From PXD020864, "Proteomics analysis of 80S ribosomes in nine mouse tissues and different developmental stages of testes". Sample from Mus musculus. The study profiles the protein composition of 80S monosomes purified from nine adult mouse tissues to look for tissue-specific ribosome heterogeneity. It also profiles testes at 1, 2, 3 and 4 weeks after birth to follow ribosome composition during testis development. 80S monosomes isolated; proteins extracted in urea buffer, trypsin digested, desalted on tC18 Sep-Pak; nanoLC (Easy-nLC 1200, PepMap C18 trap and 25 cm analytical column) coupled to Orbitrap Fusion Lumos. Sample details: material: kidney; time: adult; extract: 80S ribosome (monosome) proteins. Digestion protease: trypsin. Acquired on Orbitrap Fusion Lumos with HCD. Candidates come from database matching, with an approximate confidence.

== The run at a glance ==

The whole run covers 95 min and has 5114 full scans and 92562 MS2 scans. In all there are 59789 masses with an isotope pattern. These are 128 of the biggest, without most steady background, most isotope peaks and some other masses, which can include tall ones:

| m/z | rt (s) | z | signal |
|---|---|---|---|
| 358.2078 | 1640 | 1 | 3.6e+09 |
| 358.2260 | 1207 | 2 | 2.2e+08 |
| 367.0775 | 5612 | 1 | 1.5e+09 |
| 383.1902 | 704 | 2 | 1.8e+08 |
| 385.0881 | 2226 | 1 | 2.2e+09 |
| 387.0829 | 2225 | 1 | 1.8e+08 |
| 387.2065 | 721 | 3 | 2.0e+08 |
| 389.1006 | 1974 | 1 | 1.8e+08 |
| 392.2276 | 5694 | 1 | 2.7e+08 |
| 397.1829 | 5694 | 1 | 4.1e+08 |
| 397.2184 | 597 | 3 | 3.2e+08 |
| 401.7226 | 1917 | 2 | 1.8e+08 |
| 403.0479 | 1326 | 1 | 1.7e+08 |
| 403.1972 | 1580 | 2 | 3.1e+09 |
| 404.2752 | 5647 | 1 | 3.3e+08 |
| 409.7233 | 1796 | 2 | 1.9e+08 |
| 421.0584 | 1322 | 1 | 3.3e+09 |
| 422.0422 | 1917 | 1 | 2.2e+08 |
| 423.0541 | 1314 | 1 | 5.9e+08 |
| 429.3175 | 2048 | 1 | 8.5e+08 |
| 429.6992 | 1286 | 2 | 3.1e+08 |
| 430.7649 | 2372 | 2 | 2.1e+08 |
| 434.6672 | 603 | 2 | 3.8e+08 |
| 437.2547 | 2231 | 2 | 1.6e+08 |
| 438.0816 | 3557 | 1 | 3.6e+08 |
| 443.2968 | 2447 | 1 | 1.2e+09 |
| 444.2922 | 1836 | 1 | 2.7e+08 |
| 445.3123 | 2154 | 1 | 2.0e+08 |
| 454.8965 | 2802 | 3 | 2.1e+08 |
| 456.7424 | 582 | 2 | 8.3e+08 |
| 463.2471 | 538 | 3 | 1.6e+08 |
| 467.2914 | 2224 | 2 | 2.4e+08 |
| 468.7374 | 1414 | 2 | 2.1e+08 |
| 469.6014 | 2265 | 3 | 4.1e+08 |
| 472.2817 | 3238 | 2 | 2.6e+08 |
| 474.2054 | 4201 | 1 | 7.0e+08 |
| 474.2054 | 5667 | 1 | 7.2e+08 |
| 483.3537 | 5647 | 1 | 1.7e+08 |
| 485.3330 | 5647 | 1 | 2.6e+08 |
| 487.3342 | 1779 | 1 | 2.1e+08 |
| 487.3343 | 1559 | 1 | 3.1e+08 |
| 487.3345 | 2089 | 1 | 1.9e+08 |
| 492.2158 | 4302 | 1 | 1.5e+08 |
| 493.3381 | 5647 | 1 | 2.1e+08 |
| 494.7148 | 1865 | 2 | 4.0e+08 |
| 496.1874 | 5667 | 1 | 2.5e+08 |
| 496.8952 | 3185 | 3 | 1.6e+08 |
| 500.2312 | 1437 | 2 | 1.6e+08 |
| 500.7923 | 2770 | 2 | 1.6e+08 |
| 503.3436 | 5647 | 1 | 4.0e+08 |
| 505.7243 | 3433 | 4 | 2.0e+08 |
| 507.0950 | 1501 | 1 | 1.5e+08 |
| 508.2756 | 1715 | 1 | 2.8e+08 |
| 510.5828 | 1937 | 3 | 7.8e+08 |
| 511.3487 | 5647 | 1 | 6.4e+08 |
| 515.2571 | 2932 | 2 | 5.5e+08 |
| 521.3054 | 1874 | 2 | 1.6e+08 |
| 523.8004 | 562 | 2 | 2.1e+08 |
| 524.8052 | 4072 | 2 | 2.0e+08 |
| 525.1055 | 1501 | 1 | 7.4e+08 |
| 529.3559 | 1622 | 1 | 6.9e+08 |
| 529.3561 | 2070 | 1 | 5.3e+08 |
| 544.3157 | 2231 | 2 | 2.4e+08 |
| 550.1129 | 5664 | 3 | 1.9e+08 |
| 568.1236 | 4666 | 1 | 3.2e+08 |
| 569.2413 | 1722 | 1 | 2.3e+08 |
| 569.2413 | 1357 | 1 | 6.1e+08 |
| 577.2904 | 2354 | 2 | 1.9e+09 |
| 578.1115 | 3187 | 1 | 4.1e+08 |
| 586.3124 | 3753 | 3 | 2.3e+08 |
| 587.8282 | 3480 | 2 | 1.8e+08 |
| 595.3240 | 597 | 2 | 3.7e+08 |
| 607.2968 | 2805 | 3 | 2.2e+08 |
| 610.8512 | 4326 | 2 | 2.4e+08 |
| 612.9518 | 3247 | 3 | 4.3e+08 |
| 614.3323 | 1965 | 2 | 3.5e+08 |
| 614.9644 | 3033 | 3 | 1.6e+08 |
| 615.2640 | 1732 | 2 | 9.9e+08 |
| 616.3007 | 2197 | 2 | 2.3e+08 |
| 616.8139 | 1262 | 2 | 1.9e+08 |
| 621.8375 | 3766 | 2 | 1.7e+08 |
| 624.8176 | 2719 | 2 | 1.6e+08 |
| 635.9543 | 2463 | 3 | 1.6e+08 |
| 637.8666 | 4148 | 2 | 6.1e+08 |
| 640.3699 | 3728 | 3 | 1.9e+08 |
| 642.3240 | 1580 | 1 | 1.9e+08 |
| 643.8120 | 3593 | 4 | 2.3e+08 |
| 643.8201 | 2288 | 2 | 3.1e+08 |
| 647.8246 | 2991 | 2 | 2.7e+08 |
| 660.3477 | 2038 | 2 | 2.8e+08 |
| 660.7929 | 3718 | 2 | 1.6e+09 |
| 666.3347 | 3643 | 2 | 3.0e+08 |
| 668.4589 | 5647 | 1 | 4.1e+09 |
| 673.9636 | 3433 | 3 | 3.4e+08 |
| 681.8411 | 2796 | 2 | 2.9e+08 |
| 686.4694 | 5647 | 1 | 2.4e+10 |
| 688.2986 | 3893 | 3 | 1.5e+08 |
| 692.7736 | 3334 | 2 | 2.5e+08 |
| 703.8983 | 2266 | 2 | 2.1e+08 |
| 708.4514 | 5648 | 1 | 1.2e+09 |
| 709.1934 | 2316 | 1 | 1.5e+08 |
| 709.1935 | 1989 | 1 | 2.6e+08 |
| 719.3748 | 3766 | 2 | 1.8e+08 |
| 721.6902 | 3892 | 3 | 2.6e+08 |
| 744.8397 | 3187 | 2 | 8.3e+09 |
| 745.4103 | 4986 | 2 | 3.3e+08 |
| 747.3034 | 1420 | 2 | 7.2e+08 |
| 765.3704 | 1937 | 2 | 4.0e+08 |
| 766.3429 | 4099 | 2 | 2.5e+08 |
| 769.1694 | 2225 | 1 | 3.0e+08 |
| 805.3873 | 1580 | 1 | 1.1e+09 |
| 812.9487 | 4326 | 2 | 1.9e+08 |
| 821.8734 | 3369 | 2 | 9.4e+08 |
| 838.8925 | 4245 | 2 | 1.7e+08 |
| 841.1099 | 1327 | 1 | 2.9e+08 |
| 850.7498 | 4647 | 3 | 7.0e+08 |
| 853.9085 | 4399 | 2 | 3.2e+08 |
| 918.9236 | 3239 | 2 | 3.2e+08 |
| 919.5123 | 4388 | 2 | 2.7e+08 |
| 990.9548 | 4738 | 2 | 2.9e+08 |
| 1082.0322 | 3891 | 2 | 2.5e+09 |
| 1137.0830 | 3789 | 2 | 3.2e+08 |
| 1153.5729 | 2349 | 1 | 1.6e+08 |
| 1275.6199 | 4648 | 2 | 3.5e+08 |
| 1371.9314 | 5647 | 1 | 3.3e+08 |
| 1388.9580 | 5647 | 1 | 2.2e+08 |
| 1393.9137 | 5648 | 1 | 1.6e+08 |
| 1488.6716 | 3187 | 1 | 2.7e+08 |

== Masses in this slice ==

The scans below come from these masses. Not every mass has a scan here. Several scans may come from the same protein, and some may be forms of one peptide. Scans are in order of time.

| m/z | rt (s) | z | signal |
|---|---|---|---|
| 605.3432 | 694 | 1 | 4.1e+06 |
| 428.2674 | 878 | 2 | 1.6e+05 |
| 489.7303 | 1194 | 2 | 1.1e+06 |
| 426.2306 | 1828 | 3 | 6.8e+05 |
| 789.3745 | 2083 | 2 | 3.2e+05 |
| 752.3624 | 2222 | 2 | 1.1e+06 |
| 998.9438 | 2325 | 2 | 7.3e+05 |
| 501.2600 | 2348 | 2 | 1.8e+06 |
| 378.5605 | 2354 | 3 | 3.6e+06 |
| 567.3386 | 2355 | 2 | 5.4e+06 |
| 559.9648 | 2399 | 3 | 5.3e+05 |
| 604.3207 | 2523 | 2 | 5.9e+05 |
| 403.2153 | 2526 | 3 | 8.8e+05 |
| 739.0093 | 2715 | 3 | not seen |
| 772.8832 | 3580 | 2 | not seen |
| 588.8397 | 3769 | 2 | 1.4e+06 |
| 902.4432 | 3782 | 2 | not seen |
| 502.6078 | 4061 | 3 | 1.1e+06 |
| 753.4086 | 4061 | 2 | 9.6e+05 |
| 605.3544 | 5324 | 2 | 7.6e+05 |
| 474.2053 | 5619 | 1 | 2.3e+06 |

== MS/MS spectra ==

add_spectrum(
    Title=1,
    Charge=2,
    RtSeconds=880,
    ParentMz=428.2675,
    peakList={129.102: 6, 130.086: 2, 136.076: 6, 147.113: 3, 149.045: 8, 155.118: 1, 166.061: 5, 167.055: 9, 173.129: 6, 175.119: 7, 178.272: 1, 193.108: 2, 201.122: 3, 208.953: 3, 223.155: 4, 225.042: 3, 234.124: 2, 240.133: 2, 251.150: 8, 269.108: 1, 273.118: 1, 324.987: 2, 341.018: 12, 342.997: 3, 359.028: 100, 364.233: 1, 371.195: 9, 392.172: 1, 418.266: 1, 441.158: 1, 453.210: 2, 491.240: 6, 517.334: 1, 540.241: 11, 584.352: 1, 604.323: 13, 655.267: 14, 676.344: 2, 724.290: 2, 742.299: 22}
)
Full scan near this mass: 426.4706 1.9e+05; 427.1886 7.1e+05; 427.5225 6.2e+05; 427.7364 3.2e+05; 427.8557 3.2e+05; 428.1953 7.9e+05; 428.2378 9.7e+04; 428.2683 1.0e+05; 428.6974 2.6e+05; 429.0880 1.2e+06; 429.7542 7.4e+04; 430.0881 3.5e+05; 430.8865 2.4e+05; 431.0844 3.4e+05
Leading candidate: (-17.03)-QKVVVTAK
Est. probability: 90%
Fragment matches:
147.113 y1
418.266 y4
517.334 y5
240.133 b2
129.102 y1-H2O
130.086 y1-NH3
201.122 y2-NH3
364.233 y7-NH3^2

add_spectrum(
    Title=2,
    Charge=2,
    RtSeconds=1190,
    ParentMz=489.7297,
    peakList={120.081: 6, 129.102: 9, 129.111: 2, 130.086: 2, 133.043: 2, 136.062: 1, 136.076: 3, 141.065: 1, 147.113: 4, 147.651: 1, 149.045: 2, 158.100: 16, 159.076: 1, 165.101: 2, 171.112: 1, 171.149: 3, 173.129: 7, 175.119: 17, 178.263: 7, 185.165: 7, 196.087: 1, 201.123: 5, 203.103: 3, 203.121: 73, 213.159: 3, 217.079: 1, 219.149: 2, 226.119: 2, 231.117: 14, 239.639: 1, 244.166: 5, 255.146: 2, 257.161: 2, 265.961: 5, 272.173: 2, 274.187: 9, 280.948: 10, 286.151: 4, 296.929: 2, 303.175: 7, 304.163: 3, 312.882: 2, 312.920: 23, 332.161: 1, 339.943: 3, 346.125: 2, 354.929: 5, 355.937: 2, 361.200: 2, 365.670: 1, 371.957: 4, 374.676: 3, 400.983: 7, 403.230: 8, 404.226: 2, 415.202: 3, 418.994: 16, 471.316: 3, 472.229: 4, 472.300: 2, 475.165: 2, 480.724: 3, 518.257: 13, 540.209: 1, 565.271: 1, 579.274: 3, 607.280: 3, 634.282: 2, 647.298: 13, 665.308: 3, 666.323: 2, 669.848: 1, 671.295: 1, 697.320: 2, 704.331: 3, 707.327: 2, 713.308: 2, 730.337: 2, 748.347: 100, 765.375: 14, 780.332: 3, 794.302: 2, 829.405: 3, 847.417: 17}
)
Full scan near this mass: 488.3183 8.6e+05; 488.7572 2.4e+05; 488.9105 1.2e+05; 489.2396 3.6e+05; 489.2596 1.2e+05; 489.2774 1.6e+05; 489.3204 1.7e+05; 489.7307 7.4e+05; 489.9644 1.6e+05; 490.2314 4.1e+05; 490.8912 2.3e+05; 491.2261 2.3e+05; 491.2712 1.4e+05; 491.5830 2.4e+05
Leading candidate: MVTEDEVR
Est. probability: 99%
Fragment matches:
175.119 y1
274.187 y2
403.230 y3
518.257 y4
647.298 y5
748.347 y6
374.676 y6^2
847.417 y7
231.117 b2
332.161 b3
257.161 y2-NH3
730.337 y6-H2O
365.670 y6-H2O^2
829.405 y7-H2O
415.202 y7-H2O^2
203.121 a2
480.724 precursor-H2O^2
173.129 internal-VT-CO
201.123 internal-VT
346.125 internal-TED
475.165 internal-TEDE

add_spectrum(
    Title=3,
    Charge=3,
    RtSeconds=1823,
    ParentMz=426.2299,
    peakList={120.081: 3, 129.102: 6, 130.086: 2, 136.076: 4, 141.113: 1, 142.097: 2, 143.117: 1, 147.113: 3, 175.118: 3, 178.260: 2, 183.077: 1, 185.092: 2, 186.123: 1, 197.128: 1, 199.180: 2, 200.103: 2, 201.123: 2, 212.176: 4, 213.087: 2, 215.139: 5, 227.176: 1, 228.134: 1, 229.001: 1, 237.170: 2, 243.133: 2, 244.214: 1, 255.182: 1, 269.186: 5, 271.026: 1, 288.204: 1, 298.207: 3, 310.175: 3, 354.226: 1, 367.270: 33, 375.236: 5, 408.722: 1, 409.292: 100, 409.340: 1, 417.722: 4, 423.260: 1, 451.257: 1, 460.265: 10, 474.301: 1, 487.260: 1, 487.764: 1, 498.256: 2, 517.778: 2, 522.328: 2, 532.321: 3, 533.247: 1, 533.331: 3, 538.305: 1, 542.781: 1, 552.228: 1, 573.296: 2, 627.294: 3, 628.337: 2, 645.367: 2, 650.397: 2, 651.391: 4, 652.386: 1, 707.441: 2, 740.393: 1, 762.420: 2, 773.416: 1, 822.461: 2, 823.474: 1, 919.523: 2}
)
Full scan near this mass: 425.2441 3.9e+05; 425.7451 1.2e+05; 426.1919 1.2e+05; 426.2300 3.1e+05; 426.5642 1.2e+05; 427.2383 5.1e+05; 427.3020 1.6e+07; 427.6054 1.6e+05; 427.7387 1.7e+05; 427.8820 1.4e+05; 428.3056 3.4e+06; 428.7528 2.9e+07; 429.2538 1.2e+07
Leading candidate: LEDPDGKVLYK
Est. probability: 99%
Fragment matches:
147.113 y1
310.175 y2
423.260 y3
522.328 y4
707.441 y6
354.226 y6^2
919.523 y8
460.265 y8^2
517.778 y9^2
243.133 b2
129.102 y1-H2O
130.086 y1-NH3
451.257 y8-H2O^2
573.296 y10-H2O^2
552.228 b5-H2O
215.139 a2
136.076 imm(Y)

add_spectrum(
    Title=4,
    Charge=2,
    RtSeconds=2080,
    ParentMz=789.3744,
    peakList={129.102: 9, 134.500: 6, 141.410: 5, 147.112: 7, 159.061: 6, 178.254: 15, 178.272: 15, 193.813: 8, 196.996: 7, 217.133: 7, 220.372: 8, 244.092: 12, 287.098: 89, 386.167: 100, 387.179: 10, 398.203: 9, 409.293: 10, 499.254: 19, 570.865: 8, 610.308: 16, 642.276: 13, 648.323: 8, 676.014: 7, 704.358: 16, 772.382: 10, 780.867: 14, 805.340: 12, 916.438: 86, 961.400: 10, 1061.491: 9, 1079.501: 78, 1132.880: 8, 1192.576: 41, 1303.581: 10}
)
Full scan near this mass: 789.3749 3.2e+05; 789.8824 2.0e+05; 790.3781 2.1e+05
Leading candidate: (+43.01)-DQVIYPDGKEDQK
Est. probability: 80%
Fragment matches:
147.112 y1
704.358 y6
916.438 y8
1079.501 y9
1192.576 y10
287.098 b2
386.167 b3
499.254 b4
1303.581 b11
129.102 y1-H2O
1061.491 y9-H2O
780.867 precursor-NH3^2
244.092 internal-DQ
398.203 internal-PDGK
642.276 internal-PDGKED

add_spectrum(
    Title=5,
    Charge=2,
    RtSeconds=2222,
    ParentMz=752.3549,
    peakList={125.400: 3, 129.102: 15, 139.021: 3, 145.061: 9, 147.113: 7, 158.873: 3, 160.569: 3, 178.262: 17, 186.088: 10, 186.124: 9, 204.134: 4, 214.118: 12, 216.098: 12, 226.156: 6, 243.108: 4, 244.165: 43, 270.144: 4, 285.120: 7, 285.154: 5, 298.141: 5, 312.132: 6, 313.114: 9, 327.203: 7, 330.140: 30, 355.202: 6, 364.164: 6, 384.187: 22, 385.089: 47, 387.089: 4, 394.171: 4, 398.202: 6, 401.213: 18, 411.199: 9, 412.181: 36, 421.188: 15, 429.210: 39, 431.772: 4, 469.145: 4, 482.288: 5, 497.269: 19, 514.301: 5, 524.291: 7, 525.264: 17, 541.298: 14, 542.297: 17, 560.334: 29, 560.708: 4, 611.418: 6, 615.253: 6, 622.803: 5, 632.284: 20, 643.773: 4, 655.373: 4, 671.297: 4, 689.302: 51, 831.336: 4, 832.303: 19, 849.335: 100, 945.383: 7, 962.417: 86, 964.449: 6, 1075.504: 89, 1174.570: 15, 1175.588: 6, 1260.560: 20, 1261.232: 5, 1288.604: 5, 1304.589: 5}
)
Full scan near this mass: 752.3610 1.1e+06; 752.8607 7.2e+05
Leading candidate: SGANVLIC(+57.02)GPNGC(+57.02)GK
Est. probability: 99%
Fragment matches:
147.113 y1
204.134 y2
364.164 y3
421.188 y4
632.284 y6
689.302 y7
849.335 y8
962.417 y9
1075.504 y10
1174.570 y11
1288.604 y12
145.061 b2
216.098 b3
330.140 b4
429.210 b5
542.297 b6
655.373 b7
129.102 y1-H2O
186.124 y2-H2O
615.253 y6-NH3
832.303 y8-NH3
945.383 y9-NH3
312.132 b4-H2O
313.114 b4-NH3
411.199 b5-H2O
412.181 b5-NH3
525.264 b6-NH3
401.213 a5
514.301 a6
186.088 internal-AN
214.118 internal-NV
243.108 internal-GAN
285.154 internal-ANV
327.203 internal-NVL

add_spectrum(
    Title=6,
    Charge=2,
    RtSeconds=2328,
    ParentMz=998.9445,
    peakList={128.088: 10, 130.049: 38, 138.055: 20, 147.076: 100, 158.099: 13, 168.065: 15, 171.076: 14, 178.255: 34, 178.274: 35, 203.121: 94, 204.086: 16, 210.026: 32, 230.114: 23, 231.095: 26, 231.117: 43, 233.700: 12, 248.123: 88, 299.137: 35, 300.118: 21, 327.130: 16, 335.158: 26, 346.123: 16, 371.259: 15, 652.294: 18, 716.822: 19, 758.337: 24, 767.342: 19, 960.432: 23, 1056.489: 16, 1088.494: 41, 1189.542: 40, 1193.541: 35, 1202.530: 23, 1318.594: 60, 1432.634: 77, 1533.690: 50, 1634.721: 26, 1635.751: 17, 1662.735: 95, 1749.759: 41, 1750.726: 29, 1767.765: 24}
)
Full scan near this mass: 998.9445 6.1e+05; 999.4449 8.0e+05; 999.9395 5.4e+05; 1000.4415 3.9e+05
Leading candidate: MVTEDEVRQTENTESTQ
Est. probability: 99%
Fragment matches:
147.076 y1
248.123 y2
335.158 y3
1193.541 y10
231.117 b2
960.432 b8
1088.494 b9
1189.542 b10
1318.594 b11
1432.634 b12
716.822 b12^2
1533.690 b13
767.342 b13^2
1662.735 b14
1749.759 b15
130.049 y1-NH3
230.114 y2-H2O
231.095 y2-NH3
758.337 b13-H2O^2
203.121 a2
346.123 internal-TED

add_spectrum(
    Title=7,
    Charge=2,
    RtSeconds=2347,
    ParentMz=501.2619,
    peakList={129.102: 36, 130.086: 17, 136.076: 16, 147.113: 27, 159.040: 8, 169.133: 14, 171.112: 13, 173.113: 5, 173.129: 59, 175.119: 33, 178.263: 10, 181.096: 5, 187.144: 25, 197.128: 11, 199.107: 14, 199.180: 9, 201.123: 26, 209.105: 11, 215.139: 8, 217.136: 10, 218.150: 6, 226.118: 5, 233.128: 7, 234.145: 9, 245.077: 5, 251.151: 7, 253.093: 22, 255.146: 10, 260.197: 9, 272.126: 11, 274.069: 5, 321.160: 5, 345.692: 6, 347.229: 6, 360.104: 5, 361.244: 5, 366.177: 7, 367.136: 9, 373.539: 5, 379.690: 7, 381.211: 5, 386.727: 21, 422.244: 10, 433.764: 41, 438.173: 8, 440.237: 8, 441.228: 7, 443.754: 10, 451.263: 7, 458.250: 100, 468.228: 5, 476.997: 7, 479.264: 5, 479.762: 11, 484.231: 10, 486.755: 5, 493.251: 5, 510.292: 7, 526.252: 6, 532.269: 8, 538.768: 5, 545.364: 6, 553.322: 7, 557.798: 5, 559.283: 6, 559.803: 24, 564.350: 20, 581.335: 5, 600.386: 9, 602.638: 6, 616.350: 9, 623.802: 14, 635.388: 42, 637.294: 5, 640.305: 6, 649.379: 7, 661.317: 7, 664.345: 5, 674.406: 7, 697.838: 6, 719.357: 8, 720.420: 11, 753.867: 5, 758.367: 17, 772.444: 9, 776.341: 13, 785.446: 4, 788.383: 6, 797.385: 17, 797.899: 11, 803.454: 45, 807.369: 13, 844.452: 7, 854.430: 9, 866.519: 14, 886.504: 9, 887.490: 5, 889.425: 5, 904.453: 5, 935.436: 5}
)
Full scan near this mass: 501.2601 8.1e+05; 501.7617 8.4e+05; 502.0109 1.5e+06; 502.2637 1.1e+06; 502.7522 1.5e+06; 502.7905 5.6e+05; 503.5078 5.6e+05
Leading candidate: (+43.01)-DAHALIYR
Est. probability: 85%
Fragment matches:
175.119 y1
451.263 y3
564.350 y4
635.388 y5
772.444 y6
386.727 y6^2
422.244 y7^2
159.040 b1
367.136 b3
438.173 b4
664.345 b6
136.076 imm(Y)

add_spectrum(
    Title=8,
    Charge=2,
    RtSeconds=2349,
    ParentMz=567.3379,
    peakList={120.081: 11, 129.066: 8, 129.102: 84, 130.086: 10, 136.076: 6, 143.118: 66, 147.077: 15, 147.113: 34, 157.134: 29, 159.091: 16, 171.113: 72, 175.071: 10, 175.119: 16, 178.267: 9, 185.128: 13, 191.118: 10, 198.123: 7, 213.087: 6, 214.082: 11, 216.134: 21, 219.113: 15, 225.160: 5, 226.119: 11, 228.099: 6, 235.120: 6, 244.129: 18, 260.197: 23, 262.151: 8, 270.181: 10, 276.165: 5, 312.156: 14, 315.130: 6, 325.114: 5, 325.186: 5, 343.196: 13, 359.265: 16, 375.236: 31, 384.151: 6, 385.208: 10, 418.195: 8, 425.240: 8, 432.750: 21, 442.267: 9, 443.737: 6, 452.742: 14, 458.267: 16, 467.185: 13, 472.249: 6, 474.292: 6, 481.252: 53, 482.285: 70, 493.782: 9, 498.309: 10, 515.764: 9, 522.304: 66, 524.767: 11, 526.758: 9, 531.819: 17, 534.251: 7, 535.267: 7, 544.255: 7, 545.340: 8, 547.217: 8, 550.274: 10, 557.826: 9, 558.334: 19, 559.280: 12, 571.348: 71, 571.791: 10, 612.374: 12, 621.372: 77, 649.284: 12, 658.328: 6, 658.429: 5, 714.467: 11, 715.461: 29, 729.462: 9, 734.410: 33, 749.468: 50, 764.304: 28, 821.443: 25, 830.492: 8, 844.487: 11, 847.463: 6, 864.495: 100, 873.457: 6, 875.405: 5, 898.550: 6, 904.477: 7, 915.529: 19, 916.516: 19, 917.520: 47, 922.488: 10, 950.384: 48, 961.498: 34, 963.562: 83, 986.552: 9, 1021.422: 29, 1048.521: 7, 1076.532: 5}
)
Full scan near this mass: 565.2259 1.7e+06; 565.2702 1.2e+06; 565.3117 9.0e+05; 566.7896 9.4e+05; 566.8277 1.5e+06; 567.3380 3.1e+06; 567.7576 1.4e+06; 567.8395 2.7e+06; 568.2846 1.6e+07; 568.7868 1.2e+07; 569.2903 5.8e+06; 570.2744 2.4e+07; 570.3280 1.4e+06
Leading candidate: AVVDKVFLSR
Est. probability: 99%
Fragment matches:
175.119 y1
262.151 y2
375.236 y3
522.304 y4
621.372 y5
749.468 y6
864.495 y7
432.750 y7^2
963.562 y8
482.285 y8^2
531.819 y9^2
171.113 b2
270.181 b3
385.208 b4
612.374 b6
847.463 y7-NH3
143.118 a2
558.334 precursor-H2O^2
343.196 internal-VDK
442.267 internal-VVDK
120.081 imm(F)

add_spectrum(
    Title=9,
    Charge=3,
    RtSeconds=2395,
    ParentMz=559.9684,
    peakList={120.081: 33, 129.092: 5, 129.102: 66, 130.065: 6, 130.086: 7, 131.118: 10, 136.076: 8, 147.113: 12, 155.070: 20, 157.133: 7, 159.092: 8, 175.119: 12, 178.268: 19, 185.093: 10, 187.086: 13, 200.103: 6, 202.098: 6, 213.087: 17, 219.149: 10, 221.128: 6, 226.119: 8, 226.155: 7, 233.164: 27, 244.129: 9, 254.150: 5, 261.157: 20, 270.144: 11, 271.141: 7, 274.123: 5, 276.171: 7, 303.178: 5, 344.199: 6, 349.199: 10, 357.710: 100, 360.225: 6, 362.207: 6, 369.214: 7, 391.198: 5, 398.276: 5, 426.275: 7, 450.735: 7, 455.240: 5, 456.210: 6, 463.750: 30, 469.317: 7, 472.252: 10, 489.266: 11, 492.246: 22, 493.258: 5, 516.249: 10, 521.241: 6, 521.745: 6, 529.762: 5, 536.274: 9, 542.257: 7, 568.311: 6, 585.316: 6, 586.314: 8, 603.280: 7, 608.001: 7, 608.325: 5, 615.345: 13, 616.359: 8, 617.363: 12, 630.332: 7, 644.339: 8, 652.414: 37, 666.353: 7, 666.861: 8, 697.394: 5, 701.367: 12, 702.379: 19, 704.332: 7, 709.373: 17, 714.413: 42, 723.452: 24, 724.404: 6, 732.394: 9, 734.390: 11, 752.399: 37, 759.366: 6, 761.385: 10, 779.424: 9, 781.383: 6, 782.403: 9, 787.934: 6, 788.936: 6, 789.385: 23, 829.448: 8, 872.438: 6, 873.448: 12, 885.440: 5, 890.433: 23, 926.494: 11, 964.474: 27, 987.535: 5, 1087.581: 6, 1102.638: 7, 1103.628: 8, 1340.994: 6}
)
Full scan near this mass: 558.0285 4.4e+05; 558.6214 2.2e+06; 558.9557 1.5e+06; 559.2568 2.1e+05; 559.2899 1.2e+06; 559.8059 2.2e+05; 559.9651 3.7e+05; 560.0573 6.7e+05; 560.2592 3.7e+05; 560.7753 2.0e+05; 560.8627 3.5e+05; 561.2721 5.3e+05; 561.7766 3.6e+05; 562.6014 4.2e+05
Leading candidate: FLTFKDPDPKEVNK
Est. probability: 99%
Fragment matches:
147.113 y1
360.225 y3
489.266 y4
617.363 y5
714.413 y6
357.710 y6^2
829.448 y7
926.494 y8
463.750 y8^2
585.316 y10^2
261.157 b2
362.207 b3
752.399 b6
964.474 b8
709.373 b12^2
129.102 y1-H2O
130.086 y1-NH3
244.129 y2-NH3
697.394 y6-NH3
349.199 y6-NH3^2
455.240 y8-NH3^2
344.199 b3-H2O
734.390 b6-H2O
586.314 b10-H2O^2
233.164 a2
724.404 a6
391.198 internal-FKD
456.210 internal-KDPD
492.246 internal-TFKD
568.311 internal-PKEVN
120.081 imm(F)

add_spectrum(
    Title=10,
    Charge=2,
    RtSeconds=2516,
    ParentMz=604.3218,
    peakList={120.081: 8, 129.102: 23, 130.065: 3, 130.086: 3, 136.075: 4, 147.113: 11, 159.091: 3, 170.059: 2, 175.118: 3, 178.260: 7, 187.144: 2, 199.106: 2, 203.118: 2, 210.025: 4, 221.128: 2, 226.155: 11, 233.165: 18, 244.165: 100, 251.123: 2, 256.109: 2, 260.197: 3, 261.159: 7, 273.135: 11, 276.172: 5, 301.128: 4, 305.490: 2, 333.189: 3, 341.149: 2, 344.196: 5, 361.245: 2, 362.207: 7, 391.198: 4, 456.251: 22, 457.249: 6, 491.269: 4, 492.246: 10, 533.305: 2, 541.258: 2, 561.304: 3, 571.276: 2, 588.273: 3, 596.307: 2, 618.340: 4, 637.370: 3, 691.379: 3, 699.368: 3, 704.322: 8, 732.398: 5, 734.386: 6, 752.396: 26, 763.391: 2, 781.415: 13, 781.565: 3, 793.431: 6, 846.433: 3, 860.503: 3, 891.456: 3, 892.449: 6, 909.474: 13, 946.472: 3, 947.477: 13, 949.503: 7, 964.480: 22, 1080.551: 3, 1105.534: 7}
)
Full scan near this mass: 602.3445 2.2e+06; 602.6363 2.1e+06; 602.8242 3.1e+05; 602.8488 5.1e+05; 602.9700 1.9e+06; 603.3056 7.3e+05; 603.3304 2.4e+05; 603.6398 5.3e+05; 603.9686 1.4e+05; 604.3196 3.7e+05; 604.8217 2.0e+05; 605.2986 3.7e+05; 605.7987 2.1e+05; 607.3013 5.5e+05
Against scan 9, the neutral mass is about 470.25 Da lighter. Shared peaks include scan 9's b2, b3, b6, b8 and y1. Shifted by that mass: that scan's y6 to 244.165 (y2 here), y8 to 456.251 (y4 here).
Leading candidate: FLTFKDPDPK
Est. probability: 99%
Fragment matches:
147.113 y1
244.165 y2
456.251 y4
571.276 y5
699.368 y6
846.433 y7
947.477 y8
261.159 b2
362.207 b3
637.370 b5
752.396 b6
964.480 b8
129.102 y1-H2O
130.086 y1-NH3
226.155 y2-H2O
344.196 b3-H2O
491.269 b4-H2O
734.386 b6-H2O
946.472 b8-H2O
233.165 a2
276.172 internal-FK
391.198 internal-FKD
492.246 internal-TFKD
120.081 imm(F)

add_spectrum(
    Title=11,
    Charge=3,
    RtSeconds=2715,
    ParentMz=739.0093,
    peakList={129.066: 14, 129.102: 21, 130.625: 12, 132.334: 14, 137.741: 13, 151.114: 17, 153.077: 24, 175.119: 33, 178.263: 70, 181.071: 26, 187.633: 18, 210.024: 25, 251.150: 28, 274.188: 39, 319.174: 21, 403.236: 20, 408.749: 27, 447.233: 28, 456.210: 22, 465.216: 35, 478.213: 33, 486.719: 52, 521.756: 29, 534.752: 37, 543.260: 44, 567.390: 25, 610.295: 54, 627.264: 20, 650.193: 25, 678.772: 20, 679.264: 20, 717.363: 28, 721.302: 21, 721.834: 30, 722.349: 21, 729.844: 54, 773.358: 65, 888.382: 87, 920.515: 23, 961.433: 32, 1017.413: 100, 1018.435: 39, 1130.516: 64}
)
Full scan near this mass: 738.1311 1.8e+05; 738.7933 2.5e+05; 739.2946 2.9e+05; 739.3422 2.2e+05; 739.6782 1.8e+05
Leading candidate: (+43.01)-HLHSTHSELLEDYYQSGR
Est. probability: 55%
Fragment matches:
175.119 y1
319.174 y3
447.233 y4
610.295 y5
773.358 y6
888.382 y7
1017.413 y8
1130.516 y9
961.433 y16^2
181.071 b1
486.719 b8^2
543.260 b9^2
721.834 b12^2
153.077 a1
251.150 internal-LH

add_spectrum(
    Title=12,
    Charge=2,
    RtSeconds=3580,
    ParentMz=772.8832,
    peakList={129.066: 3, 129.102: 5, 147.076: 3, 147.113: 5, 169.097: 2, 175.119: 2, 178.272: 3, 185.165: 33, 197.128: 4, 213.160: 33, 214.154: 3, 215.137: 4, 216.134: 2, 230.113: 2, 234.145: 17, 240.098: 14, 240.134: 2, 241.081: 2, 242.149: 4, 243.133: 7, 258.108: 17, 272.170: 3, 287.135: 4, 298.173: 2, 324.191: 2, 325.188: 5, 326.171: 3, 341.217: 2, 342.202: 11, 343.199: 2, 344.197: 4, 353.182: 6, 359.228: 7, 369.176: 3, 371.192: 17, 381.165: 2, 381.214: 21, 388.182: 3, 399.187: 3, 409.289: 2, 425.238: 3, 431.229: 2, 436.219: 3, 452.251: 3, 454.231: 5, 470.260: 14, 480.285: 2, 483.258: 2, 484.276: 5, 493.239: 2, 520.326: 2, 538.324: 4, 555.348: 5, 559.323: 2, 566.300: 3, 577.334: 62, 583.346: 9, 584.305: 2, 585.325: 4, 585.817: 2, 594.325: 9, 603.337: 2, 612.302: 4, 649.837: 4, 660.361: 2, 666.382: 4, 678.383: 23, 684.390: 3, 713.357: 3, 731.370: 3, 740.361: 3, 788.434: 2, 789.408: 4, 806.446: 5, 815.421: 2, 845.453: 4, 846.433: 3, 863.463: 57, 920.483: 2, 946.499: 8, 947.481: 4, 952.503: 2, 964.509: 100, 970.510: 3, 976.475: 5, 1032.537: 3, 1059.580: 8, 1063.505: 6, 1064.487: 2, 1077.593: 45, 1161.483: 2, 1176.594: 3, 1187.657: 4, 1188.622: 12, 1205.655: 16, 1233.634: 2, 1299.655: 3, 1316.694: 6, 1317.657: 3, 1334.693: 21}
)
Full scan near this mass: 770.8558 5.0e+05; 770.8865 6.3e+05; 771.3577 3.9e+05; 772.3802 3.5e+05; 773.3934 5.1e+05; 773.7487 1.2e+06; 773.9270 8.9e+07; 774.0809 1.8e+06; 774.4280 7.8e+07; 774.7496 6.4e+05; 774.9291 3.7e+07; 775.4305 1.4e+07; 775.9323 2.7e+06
Leading candidate: PAAELSPTELTEMR
Est. probability: 35%
Fragment matches:
175.119 y1
976.475 y8
1063.505 y9
1176.594 y10
169.097 b2
240.134 b3
369.176 b4

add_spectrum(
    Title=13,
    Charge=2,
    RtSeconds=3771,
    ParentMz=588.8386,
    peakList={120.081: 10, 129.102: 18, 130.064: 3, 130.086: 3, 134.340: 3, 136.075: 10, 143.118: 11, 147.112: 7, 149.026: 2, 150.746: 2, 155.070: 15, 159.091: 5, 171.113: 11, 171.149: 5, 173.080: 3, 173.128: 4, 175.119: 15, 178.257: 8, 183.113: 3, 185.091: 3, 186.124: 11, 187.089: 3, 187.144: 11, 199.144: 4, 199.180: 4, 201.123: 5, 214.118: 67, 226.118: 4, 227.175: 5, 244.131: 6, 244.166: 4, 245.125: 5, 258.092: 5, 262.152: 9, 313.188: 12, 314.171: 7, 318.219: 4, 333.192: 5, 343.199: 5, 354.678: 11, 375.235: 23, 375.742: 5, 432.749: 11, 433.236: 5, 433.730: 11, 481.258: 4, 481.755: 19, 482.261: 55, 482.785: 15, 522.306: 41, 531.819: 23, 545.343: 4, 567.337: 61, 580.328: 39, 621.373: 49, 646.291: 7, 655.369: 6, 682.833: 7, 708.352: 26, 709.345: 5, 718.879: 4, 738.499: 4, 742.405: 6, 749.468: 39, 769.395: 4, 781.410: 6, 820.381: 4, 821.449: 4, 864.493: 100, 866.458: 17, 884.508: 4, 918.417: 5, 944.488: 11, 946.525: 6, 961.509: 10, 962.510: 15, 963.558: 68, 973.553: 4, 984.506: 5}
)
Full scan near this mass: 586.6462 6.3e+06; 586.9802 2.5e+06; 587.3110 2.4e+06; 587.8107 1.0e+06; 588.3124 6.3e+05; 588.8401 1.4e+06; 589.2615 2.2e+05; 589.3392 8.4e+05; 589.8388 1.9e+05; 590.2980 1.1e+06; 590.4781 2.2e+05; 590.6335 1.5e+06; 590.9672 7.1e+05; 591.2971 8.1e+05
Compared with scan 8, this peptide measures about 43.00 Da heavier. Recurring here: scan 8's y3, y4, y5, y6, y7, y7^2, y8 and y9^2. Moved by the same mass: that scan's b2 to 214.118, b3 to 313.188.
Leading candidate: (+43.01)-AVVDKVFLSR
Est. probability: 85%
Fragment matches:
175.119 y1
262.152 y2
375.235 y3
522.306 y4
621.373 y5
749.468 y6
864.493 y7
432.749 y7^2
963.558 y8
531.819 y9^2
214.118 b2
313.188 b3
245.125 y2-NH3
186.124 a2
580.328 precursor-NH3^2
171.149 internal-VV-CO
173.128 internal-LS-CO
183.113 internal-LS-H2O
199.144 internal-VV
201.123 internal-LS
244.131 internal-DK
314.171 internal-VVD
343.199 internal-VDK
120.081 imm(F)

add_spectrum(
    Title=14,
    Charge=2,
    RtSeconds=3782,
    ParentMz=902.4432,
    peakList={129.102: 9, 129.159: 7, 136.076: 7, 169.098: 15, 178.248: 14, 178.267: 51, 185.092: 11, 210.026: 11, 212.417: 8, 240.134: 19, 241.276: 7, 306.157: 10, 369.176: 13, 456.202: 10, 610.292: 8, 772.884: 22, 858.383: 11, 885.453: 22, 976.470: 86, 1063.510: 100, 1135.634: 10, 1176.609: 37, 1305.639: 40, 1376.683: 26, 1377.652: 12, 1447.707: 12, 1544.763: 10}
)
Leading candidate: ATSPAAELSPTELTEMR
Est. probability: 99%
Fragment matches:
306.157 y2
976.470 y8
1063.510 y9
1176.609 y10
1305.639 y11
1376.683 y12
1447.707 y13
1544.763 y14
772.884 y14^2
610.292 b7-H2O
169.098 internal-PA
185.092 internal-SP
240.134 internal-PAA
369.176 internal-PAAE

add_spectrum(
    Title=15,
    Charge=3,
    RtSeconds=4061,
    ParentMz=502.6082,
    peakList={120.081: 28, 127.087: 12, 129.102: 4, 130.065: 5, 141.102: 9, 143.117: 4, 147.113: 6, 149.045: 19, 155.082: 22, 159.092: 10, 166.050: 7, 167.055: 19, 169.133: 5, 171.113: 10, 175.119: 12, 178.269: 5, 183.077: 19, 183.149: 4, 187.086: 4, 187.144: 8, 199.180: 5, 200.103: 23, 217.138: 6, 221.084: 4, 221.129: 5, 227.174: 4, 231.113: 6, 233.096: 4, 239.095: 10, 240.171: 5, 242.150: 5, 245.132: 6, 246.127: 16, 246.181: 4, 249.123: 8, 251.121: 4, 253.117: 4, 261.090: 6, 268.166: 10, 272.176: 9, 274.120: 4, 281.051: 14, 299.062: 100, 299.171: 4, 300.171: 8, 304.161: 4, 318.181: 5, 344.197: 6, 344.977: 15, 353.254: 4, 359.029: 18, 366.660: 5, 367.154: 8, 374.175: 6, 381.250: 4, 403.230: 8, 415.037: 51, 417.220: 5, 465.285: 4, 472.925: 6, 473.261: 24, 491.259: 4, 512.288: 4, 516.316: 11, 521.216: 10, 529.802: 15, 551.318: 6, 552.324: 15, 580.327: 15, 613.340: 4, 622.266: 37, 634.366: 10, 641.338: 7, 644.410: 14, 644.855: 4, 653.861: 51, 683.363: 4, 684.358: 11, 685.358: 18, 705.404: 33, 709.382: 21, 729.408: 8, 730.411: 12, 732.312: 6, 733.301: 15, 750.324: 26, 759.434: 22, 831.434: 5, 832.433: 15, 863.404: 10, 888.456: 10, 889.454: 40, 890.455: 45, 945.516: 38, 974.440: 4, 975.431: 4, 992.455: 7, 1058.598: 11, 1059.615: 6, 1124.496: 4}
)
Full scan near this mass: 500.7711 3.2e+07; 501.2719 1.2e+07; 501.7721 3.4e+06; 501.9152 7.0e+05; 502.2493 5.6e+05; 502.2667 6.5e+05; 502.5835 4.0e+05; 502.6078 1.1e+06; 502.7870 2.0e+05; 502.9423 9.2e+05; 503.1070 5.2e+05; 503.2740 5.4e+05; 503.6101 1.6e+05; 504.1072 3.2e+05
Leading candidate: AQFTIWDKLVER
Est. probability: 99%
Fragment matches:
175.119 y1
304.161 y2
403.230 y3
516.316 y4
644.410 y5
759.434 y6
945.516 y7
473.261 y7^2
1058.598 y8
529.802 y8^2
580.327 y9^2
653.861 y10^2
200.103 b2
644.855 y10-H2O^2
709.382 y11-NH3^2
183.077 b2-NH3
120.081 imm(F)
159.092 imm(W)

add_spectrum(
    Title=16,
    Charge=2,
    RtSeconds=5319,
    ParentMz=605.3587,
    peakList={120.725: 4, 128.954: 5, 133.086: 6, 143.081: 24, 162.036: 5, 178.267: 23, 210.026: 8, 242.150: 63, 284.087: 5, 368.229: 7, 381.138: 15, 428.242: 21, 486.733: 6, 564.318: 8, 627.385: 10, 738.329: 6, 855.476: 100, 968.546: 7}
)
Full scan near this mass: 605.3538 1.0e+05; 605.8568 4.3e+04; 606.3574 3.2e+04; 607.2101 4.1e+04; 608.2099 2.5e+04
Leading candidate: LQPGSVPKINR at M+1
Est. probability: 60%
Fragment matches:
627.385 y5
242.150 b2
564.318 b6-H2O

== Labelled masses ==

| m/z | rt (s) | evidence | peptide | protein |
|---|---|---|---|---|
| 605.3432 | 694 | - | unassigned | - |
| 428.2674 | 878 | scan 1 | (-17.03)-QKVVVTAK | Clybl |
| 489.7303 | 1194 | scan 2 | MVTEDEVR | Mrpl39 |
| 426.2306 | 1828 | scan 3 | LEDPDGKVLYK | Tmed7 |
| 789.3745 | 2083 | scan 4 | (+43.01)-DQVIYPDGKEDQK (uncertain) | Abcd3, if the peptide is right |
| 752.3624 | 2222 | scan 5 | SGANVLIC(+57.02)GPNGC(+57.02)GK | Abcd3 |
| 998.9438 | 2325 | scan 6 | MVTEDEVRQTENTESTQ | Mrpl39 |
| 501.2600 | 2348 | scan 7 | (+43.01)-DAHALIYR | Mrpl39 |
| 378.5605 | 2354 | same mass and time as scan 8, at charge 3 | AVVDKVFLSR | Abcd3 |
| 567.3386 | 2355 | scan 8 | AVVDKVFLSR | Abcd3 |
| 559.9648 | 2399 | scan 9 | FLTFKDPDPKEVNK | Mrpl39 |
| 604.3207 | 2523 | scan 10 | FLTFKDPDPK | Mrpl39 |
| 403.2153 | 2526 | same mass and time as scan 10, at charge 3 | FLTFKDPDPK | Mrpl39 |
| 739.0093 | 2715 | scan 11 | (+43.01)-HLHSTHSELLEDYYQSGR (uncertain) | Abcd3, if the peptide is right |
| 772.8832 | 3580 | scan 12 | PAAELSPTELTEMR (only a guess) | Mrpl39, if the peptide is right |
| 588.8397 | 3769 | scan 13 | (+43.01)-AVVDKVFLSR | Abcd3 |
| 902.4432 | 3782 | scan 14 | ATSPAAELSPTELTEMR | Mrpl39 |
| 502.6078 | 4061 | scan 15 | AQFTIWDKLVER | Mrpl39 |
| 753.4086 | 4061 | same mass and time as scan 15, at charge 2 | AQFTIWDKLVER | Mrpl39 |
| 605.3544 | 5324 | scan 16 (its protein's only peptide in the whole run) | LQPGSVPKINR at M+1 (uncertain) | Cnn2, if the peptide is right (rests on one peptide) |
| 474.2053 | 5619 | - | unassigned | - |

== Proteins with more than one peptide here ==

- Scans 2, 6, 7, 9, 10, 14 and 15: 7 peptides of Large ribosomal subunit protein mL39 (Mrpl39, Q9JKF7). These scans cover residues 25-41, 124-137, 202-209, 305-316 and 320-336 of its 336 residues. Scan 12 may belong here too.
- Scans 5, 8 and 13: 2 peptides of ATP-binding cassette sub-family D member 3 (Abcd3, P55096). These scans cover residues 57-66 and 465-479 of its 659 residues. Scans 4 and 11 may belong here too.